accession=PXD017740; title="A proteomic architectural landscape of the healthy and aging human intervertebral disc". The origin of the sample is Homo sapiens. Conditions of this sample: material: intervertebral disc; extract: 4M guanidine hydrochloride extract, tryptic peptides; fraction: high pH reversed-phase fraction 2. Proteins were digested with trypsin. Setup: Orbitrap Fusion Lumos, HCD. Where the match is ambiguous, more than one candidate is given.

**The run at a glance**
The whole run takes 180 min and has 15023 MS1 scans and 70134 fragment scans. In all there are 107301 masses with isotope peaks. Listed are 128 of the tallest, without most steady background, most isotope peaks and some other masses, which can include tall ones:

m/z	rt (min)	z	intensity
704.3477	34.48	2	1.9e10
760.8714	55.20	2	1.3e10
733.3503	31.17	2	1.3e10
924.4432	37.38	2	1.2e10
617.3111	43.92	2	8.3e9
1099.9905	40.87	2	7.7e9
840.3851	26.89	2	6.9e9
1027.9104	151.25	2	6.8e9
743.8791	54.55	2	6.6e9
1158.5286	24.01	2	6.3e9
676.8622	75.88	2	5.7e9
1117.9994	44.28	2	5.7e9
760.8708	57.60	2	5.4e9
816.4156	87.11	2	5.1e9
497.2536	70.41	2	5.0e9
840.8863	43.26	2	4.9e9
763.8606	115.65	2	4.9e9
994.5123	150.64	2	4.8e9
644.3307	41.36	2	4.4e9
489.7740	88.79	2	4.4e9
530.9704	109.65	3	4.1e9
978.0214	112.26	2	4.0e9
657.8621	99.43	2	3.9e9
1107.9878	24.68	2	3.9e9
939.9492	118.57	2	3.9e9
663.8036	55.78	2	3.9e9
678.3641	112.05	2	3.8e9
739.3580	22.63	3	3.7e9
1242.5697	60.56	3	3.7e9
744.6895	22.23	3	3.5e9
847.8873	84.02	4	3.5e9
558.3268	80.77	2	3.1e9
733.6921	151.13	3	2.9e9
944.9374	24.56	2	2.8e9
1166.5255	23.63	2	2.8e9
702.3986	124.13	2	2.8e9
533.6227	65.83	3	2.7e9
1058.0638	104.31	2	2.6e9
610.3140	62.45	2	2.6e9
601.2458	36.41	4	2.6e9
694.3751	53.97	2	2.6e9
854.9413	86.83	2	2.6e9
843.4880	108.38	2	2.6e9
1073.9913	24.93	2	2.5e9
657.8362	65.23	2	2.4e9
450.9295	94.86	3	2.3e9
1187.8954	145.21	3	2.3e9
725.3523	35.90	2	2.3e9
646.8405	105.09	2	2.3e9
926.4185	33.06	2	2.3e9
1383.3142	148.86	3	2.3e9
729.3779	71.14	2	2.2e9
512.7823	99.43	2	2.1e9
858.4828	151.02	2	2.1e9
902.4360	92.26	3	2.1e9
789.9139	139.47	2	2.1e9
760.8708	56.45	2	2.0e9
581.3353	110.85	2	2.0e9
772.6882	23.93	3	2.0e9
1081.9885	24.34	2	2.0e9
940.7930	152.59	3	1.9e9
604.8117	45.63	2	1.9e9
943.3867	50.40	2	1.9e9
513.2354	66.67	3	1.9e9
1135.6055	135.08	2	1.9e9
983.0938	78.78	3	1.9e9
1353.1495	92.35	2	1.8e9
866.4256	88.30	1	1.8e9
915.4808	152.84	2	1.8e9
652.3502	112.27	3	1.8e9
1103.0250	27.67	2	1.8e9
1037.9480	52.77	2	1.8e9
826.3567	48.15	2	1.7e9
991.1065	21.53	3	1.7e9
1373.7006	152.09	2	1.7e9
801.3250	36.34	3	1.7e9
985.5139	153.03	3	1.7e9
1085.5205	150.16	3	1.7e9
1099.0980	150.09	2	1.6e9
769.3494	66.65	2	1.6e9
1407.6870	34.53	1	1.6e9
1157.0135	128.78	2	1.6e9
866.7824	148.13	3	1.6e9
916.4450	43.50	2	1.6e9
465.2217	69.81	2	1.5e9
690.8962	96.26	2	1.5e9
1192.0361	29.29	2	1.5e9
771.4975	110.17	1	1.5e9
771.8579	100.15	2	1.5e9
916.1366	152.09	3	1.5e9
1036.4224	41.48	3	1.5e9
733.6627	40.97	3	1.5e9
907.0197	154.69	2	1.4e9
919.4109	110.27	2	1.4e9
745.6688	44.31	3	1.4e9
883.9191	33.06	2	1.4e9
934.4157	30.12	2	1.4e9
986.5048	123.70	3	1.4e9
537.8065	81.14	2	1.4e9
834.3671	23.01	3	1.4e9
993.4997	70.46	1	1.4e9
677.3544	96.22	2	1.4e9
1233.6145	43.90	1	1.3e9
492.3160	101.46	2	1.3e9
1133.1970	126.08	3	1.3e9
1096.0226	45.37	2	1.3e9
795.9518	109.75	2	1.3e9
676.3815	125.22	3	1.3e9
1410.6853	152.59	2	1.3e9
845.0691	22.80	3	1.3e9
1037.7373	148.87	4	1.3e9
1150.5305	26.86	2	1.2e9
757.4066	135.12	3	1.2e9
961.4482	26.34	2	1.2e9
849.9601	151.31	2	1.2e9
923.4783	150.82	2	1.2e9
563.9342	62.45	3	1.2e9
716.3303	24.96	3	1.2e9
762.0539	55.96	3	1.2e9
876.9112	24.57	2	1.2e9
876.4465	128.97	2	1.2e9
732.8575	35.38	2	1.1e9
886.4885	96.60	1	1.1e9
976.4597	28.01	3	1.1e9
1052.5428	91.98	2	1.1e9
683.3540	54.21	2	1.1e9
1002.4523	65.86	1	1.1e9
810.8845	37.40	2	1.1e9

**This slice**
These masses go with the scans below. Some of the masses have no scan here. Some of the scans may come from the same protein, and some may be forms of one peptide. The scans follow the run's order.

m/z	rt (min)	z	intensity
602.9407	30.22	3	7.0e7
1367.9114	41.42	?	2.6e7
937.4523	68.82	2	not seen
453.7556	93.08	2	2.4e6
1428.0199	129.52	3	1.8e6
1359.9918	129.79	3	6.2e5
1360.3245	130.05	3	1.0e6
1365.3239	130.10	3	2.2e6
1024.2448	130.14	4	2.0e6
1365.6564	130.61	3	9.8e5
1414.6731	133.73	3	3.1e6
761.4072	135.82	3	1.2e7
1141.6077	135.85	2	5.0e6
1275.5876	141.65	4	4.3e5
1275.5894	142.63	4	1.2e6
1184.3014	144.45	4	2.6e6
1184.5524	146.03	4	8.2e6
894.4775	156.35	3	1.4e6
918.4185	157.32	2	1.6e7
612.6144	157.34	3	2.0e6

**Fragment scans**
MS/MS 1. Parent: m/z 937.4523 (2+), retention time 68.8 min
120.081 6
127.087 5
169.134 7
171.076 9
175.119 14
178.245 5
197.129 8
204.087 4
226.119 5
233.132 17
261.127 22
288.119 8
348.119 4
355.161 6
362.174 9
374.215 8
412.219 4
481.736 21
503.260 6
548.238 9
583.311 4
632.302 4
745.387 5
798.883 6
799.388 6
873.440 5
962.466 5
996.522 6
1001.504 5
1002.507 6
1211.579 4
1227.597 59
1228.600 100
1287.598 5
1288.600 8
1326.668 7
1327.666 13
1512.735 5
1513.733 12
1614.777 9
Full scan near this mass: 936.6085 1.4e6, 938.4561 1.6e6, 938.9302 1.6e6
Fragment assignments: 175.119 -> y1, 197.129 -> b2-CH4SO, 233.132 -> a2, 261.127 -> b2, 288.119 -> int. TGE, 355.161 -> int. PEQ, 362.174 -> b3, 374.215 -> y3, 503.260 -> y4, 548.238 -> b5, 583.311 -> b6-CH4SO, 632.302 -> y5, 745.387 -> y6, 798.883 -> y14-NH3^2, 799.388 -> y14-NH3^2 13C, 873.440 -> y7, 1001.504 -> y8, 1002.507 -> y8 13C, 1227.597 -> y10, 1326.668 -> y11, 1512.735 -> y13
Peptide: M[Oxidation]LTGEVPEQQLEEAQR (99%)
Source protein: Collagen alpha-3(VI) chain (COL6A3, P12111)

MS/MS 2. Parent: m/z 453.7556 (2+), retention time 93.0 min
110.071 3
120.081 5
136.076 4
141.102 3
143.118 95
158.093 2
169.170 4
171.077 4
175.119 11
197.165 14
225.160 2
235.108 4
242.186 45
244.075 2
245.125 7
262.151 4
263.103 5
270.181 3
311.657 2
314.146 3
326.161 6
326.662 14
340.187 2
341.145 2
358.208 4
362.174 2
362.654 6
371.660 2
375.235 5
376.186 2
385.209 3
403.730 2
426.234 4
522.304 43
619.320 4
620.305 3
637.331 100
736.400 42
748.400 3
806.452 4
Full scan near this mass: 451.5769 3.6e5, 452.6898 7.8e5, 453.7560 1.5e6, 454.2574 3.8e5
Fragment assignments: 120.081 -> F immonium, 143.118 -> a1, 158.093 -> y1-NH3, 175.119 -> y1, 235.108 -> int. DF-CO, 242.186 -> a2, 245.125 -> y2-NH3, 262.151 -> y2, 263.103 -> int. DF, 270.181 -> b2, 358.208 -> y3-NH3, 362.174 -> int. VDF, 375.235 -> y3, 376.186 -> int. DFL, 385.209 -> b3, 522.304 -> y4, 619.320 -> y5-H2O, 620.305 -> y5-NH3, 637.331 -> y5, 736.400 -> y6
Peptide: [Carbamidomethyl]-LVDFLSR (85%)
Source protein: Collagen alpha-3(VI) chain (COL6A3, P12111)

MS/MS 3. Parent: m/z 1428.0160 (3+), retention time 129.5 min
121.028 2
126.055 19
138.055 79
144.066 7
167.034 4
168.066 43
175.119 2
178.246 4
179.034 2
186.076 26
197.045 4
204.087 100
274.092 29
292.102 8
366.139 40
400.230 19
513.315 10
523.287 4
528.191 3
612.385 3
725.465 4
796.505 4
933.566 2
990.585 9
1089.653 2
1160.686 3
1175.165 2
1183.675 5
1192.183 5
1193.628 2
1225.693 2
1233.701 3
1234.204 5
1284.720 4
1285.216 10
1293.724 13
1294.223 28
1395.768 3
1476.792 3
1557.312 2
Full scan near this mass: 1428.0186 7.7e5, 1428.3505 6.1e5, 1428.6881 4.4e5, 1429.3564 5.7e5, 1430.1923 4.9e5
Fragment assignments: 138.055 -> oxonium HexNAc fragment, 144.066 -> oxonium HexNAc fragment, 168.066 -> oxonium HexNAc-2H2O, 175.119 -> y1, 186.076 -> oxonium HexNAc-H2O, 204.087 -> oxonium HexNAc, 366.139 -> oxonium HexHexNAc, 400.230 -> y4, 513.315 -> y5, 523.287 -> b5-NH3, 528.191 -> oxonium Hex2HexNAc, 612.385 -> y6, 725.465 -> y7, 796.505 -> y8, 933.566 -> y9, 990.585 -> y10, 1089.653 -> y11, 1160.686 -> y12, 1192.183 -> Y0^2, 1293.724 -> Y1^2, 1294.223 -> Y1^2 13C, 1557.312 -> Y4^2
Peptide: QLINALQINNTAVGHALVLPAGR with an N-glycan of about 1899 Da, composition not settled (90%)
Source protein: Collagen alpha-3(VI) chain (COL6A3, P12111)

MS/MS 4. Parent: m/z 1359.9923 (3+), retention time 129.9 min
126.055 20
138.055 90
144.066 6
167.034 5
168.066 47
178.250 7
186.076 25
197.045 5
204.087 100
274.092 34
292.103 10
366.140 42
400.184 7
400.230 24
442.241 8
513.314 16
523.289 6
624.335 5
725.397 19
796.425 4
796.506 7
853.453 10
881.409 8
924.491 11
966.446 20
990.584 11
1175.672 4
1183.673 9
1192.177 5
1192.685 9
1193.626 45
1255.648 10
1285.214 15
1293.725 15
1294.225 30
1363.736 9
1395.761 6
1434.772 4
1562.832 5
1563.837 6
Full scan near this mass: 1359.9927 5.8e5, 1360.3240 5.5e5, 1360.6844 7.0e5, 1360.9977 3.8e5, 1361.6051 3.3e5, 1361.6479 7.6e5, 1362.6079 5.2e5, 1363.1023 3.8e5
Fragment assignments: none
Peptide: unidentified

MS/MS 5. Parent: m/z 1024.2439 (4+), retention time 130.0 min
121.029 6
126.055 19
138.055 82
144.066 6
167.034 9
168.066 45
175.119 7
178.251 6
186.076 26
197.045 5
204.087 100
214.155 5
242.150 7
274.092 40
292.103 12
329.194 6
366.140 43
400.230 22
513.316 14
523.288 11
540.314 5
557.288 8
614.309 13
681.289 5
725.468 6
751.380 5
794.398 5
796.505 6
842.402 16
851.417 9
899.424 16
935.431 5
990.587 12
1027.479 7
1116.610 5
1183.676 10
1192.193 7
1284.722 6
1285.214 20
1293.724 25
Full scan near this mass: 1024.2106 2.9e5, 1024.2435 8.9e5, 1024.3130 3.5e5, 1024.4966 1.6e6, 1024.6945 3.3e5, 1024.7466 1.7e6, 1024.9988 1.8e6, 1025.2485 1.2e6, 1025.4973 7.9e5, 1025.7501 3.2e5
Fragment assignments: 138.055 -> oxonium HexNAc fragment, 144.066 -> oxonium HexNAc fragment, 168.066 -> oxonium HexNAc-2H2O, 175.119 -> y1, 186.076 -> oxonium HexNAc-H2O, 204.087 -> oxonium HexNAc, 214.155 -> a2, 242.150 -> b2, 274.092 -> oxonium NeuAc-H2O, 292.103 -> oxonium NeuAc, 366.140 -> oxonium HexHexNAc, 400.230 -> y4, 513.316 -> y5, 523.288 -> b5-NH3, 540.314 -> b5, 725.468 -> y7, 796.505 -> y8, 990.587 -> y10, 1192.193 -> Y0^2, 1293.724 -> Y1^2
Peptide: QLINALQIN[Glycan:HexNAc3Hex5NeuAc1]NTAVGHALVLPAGR (90%)
Source protein: Collagen alpha-3(VI) chain (COL6A3, P12111)

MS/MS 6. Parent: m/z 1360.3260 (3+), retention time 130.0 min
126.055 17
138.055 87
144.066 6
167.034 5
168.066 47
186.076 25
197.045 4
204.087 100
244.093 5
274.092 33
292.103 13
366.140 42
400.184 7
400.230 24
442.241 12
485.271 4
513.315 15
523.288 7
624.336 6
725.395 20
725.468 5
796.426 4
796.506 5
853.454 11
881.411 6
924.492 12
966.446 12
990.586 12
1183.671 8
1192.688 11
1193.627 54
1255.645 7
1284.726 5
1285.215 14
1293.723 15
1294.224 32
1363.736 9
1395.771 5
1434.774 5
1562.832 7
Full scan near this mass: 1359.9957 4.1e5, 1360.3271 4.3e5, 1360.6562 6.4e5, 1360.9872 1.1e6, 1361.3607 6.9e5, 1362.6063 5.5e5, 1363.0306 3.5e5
Fragment assignments: none
Peptide: unknown

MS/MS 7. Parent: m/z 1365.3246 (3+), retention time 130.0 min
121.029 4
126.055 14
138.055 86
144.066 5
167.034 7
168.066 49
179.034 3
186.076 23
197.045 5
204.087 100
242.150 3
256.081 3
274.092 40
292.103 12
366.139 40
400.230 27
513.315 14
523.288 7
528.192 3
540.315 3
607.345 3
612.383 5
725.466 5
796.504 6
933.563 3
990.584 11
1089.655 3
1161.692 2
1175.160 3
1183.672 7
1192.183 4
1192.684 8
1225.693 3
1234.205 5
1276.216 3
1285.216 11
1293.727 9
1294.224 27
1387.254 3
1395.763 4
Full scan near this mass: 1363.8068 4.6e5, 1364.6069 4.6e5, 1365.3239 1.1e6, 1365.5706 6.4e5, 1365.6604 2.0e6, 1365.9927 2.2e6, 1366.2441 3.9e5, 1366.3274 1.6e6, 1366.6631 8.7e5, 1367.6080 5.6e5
Fragment assignments: 138.055 -> oxonium HexNAc fragment, 144.066 -> oxonium HexNAc fragment, 168.066 -> oxonium HexNAc-2H2O, 186.076 -> oxonium HexNAc-H2O, 204.087 -> oxonium HexNAc, 242.150 -> b2, 274.092 -> oxonium NeuAc-H2O, 292.103 -> oxonium NeuAc, 366.139 -> oxonium HexHexNAc, 400.230 -> y4, 513.315 -> y5, 523.288 -> b5-NH3, 528.192 -> oxonium Hex2HexNAc, 540.315 -> b5, 612.383 -> y6, 725.466 -> y7, 796.504 -> y8, 933.563 -> y9, 990.584 -> y10, 1089.655 -> y11, 1192.183 -> Y0^2, 1192.684 -> Y0^2 13C, 1293.727 -> Y1^2, 1294.224 -> Y1^2 13C
Peptide: QLINALQIN[Glycan:HexNAc3Hex5NeuAc1]NTAVGHALVLPAGR (90%)
Source protein: Collagen alpha-3(VI) chain (COL6A3, P12111)

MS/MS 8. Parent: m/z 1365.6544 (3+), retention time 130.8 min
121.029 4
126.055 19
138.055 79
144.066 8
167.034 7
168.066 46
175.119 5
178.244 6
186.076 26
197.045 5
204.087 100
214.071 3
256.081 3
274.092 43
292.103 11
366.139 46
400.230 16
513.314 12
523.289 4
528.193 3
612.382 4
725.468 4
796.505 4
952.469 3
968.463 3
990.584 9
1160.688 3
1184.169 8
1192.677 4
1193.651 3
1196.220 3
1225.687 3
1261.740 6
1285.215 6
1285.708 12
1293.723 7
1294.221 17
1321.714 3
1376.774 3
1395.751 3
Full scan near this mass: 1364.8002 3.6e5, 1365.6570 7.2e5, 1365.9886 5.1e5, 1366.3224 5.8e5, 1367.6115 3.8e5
Fragment assignments: none
Peptide: not identified

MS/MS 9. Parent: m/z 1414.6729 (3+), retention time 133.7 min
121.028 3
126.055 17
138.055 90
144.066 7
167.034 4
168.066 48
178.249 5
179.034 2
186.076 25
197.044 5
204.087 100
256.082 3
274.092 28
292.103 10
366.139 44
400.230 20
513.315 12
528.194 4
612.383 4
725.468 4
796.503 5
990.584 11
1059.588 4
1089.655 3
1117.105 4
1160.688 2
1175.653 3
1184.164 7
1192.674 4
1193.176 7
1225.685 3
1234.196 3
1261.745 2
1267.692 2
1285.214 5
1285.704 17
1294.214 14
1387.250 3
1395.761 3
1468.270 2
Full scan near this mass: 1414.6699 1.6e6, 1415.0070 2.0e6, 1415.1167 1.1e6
Fragment assignments: none
Peptide: not identified

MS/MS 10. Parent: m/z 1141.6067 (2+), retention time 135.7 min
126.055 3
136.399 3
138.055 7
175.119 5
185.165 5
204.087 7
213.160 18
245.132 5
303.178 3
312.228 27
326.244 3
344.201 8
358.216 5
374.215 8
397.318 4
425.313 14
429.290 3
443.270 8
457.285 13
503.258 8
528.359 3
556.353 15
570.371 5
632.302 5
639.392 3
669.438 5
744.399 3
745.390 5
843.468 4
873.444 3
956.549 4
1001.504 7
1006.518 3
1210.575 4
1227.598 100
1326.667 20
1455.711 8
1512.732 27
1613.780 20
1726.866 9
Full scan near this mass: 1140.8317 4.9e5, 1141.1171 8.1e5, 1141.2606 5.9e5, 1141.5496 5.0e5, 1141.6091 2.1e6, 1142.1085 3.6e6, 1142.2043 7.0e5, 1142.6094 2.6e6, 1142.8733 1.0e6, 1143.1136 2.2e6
Relative to scan 1, the neutral mass is about 408.31 Da heavier. Recurring here: that scan's y4, y5, y6, y7, y8, y10, y11 and y13. Moved by the same mass: scan 1's b2 to 669.438 (b6 here), b5 to 956.549 (b9 here).
Fragment assignments: 175.119 -> y1, 185.165 -> a2, 213.160 -> b2, 245.132 -> int. LM, 303.178 -> y2, 312.228 -> b3, 344.201 -> int. VLM, 358.216 -> int. LML, 374.215 -> y3, 397.318 -> a4, 425.313 -> b4, 443.270 -> int. VVLM, 457.285 -> int. VLML, 503.258 -> y4, 528.359 -> a5, 556.353 -> b5, 632.302 -> y5, 669.438 -> b6, 745.390 -> y6, 873.444 -> y7, 956.549 -> b9, 1001.504 -> y8, 1210.575 -> y10-NH3, 1227.598 -> y10, 1326.667 -> y11, 1455.711 -> y12, 1512.732 -> y13, 1613.780 -> y14, 1726.866 -> y15
Peptide: IVVLMLTGEVPEQQLEEAQR (99%)
Source protein: Collagen alpha-3(VI) chain (COL6A3, P12111)

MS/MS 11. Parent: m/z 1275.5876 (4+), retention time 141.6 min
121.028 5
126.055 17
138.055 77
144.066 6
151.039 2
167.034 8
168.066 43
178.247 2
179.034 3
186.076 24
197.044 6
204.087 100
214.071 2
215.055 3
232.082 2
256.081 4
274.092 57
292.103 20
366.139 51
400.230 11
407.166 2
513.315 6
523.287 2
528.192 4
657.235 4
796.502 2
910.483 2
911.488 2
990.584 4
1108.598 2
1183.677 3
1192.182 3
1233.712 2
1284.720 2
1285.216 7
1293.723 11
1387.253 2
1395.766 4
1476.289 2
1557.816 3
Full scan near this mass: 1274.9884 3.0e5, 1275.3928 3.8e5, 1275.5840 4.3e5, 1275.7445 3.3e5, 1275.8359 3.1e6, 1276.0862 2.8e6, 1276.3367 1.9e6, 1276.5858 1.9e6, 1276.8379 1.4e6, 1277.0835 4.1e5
Fragment assignments: none
Peptide: unknown

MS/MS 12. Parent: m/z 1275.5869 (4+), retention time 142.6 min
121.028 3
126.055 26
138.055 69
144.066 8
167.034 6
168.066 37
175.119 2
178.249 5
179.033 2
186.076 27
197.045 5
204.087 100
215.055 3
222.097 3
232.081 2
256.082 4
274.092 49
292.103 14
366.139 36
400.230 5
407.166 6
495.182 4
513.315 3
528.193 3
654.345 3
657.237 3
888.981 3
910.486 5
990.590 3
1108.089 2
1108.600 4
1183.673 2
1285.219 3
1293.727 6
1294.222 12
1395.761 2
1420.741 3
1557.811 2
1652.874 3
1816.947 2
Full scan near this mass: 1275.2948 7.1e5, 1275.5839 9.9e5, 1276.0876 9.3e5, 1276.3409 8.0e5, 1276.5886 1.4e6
Fragment assignments: none
Peptide: unknown

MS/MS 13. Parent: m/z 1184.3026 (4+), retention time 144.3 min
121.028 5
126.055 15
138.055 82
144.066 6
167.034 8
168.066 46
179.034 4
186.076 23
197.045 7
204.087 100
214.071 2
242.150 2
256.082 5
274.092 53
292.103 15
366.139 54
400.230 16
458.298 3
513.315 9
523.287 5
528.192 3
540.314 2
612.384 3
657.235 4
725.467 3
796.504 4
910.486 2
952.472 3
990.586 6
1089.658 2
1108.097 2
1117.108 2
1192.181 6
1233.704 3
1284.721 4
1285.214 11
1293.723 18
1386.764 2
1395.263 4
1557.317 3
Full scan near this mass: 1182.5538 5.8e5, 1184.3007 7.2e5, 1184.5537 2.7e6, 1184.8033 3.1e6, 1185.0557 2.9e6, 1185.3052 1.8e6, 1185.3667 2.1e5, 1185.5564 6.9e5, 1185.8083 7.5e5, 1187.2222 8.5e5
Fragment assignments: 138.055 -> oxonium HexNAc fragment, 144.066 -> oxonium HexNAc fragment, 168.066 -> oxonium HexNAc-2H2O, 186.076 -> oxonium HexNAc-H2O, 204.087 -> oxonium HexNAc, 242.150 -> b2, 366.139 -> oxonium HexHexNAc, 400.230 -> y4, 513.315 -> y5, 523.287 -> b5-NH3, 528.192 -> oxonium Hex2HexNAc, 540.314 -> b5, 612.384 -> y6, 725.467 -> y7, 796.504 -> y8, 990.586 -> y10, 1089.658 -> y11, 1192.181 -> Y0^2, 1293.723 -> Y1^2, 1395.263 -> Y2^2, 1557.317 -> Y4^2
Peptide: QLINALQINNTAVGHALVLPAGR plus an N-glycan near 2351 Da; its composition is open (90%)
Source protein: Collagen alpha-3(VI) chain (COL6A3, P12111)

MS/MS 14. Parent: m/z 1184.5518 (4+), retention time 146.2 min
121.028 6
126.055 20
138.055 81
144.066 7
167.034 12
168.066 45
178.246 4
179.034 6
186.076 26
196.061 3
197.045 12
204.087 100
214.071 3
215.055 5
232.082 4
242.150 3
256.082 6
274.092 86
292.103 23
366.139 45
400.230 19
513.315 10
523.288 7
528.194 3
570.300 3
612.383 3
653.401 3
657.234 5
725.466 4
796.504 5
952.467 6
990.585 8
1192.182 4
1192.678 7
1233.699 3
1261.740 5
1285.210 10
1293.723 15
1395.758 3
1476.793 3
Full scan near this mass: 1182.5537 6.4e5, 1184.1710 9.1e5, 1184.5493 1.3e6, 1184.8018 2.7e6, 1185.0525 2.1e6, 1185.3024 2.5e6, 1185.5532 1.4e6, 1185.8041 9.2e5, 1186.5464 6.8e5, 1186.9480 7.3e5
Fragment assignments: 138.055 -> oxonium HexNAc fragment, 144.066 -> oxonium HexNAc fragment, 168.066 -> oxonium HexNAc-2H2O, 186.076 -> oxonium HexNAc-H2O, 204.087 -> oxonium HexNAc, 242.150 -> b2, 274.092 -> oxonium NeuAc-H2O, 292.103 -> oxonium NeuAc, 366.139 -> oxonium HexHexNAc, 400.230 -> y4, 513.315 -> y5, 523.288 -> b5-NH3, 528.194 -> oxonium Hex2HexNAc, 612.383 -> y6, 653.401 -> b6, 657.234 -> oxonium HexHexNAcNeuAc, 725.466 -> y7, 796.504 -> y8, 990.585 -> y10, 1192.182 -> Y0^2, 1192.678 -> Y0^2 13C, 1261.740 -> y13, 1293.723 -> Y1^2
Peptide: QLINALQINNTAVGHALVLPAGR carrying about 2352 Da of N-glycan of unsettled composition (90%)
Source protein: Collagen alpha-3(VI) chain (COL6A3, P12111)

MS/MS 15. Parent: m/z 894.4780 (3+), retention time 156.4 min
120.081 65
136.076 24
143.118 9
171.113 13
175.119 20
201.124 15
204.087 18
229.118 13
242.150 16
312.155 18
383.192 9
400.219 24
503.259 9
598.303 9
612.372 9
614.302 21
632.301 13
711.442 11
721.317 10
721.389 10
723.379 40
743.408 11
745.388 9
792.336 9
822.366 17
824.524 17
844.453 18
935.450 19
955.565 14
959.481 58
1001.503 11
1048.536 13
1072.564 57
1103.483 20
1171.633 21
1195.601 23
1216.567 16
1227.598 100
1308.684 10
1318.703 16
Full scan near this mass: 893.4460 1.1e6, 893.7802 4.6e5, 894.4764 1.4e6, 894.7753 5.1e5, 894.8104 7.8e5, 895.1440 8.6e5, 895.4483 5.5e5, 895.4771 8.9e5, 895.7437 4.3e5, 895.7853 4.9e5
Compared with scan 10, the neutral mass is about 399.21 Da heavier. Shared peaks include scan 10's y1, y4, y5, y6, y8 and y10. Shifted by that mass: scan 10's b2 to 612.372 (b5 here), b3 to 711.442 (b6 here), b4 to 824.524 (b7 here), b5 to 955.565 (b8 here).
Fragment assignments: 175.119 -> y1, 201.124 -> a2, 229.118 -> b2, 383.192 -> b3-NH3, 400.219 -> b3, 503.259 -> y4, 612.372 -> b5, 614.302 -> y10^2, 632.301 -> y5, 711.442 -> b6, 745.388 -> y6, 824.524 -> b7, 955.565 -> b8, 1001.503 -> y8, 1227.598 -> y10
Peptide: DLK[Carbamyl]IVVLMLTGEVPEQQLEEAQR (85%)
Source protein: Collagen alpha-3(VI) chain (COL6A3, P12111)

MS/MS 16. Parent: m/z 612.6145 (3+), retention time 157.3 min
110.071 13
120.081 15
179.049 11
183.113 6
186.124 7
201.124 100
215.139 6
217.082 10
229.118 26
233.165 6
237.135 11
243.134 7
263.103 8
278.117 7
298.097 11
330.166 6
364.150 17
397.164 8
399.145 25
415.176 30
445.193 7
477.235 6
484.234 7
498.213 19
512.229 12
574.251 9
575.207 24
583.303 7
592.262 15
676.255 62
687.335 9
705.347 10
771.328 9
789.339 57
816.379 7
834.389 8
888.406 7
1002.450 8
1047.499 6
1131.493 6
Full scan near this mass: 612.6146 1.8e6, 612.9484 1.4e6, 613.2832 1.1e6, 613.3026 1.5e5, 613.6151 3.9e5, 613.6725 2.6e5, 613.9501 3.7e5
Fragment assignments: 110.071 -> H immonium, 120.081 -> F immonium, 179.049 -> y1, 201.124 -> a2, 215.139 -> int. LT, 217.082 -> int. TD, 229.118 -> b2, 237.135 -> int. HV, 243.134 -> int. LE, 263.103 -> int. DF, 278.117 -> y2, 298.097 -> int. C[Carbamidomethyl]H, 330.166 -> b3, 364.150 -> int. TDF, 397.164 -> y3-H2O, 399.145 -> int. TC[Carbamidomethyl]H, 415.176 -> y3, 445.193 -> b4, 477.235 -> int. LTDF, 498.213 -> int. TC[Carbamidomethyl]HV, 512.229 -> int. LTC[Carbamidomethyl]H, 574.251 -> b5-H2O, 575.207 -> y4, 592.262 -> b5, 676.255 -> y5, 687.335 -> b6-H2O, 705.347 -> b6, 771.328 -> y6-H2O, 789.339 -> y6, 816.379 -> b7-H2O, 834.389 -> b7, 888.406 -> y7, 1002.450 -> y8, 1047.499 -> b9, 1131.493 -> y9
Peptide: DLTDFLENVLTC[Carbamidomethyl]HVC[Carbamidomethyl] (99%)
Source protein: Collagen alpha-3(VI) chain (COL6A3, P12111)

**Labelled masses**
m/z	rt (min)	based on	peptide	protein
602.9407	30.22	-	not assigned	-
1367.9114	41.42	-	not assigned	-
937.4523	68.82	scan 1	M[Oxidation]LTGEVPEQQLEEAQR	COL6A3
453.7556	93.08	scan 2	[Carbamidomethyl]-LVDFLSR	COL6A3
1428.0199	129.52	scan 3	QLINALQINNTAVGHALVLPAGR, glycosylated (about 1899 Da of glycan, composition uncertain)	COL6A3
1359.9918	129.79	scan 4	not assigned	-
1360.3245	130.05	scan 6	not assigned	-
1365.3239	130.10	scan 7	QLINALQIN[Glycan:HexNAc3Hex5NeuAc1]NTAVGHALVLPAGR	COL6A3
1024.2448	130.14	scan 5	QLINALQIN[Glycan:HexNAc3Hex5NeuAc1]NTAVGHALVLPAGR	COL6A3
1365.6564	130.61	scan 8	not assigned	-
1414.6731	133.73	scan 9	not assigned	-
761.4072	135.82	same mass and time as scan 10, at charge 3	IVVLMLTGEVPEQQLEEAQR	COL6A3
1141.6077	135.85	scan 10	IVVLMLTGEVPEQQLEEAQR	COL6A3
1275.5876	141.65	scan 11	not assigned	-
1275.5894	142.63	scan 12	not assigned	-
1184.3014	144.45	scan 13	QLINALQINNTAVGHALVLPAGR, glycosylated (about 2351 Da of glycan, composition uncertain)	COL6A3
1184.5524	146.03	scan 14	QLINALQINNTAVGHALVLPAGR with an N-glycan of about 2352 Da, composition not settled	COL6A3
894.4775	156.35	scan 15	DLK[Carbamyl]IVVLMLTGEVPEQQLEEAQR	COL6A3
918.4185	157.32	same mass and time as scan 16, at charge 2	DLTDFLENVLTC[Carbamidomethyl]HVC[Carbamidomethyl]	COL6A3
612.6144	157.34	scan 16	DLTDFLENVLTC[Carbamidomethyl]HVC[Carbamidomethyl]	COL6A3

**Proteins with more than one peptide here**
- Scans 1, 2, 3, 5, 7, 10, 13, 14, 15 and 16: 6 peptides of Collagen alpha-3(VI) chain (COL6A3, P12111). These scans cover residues 2550-2587, 2698-2704 and 2735-2757 of its 3177 residues.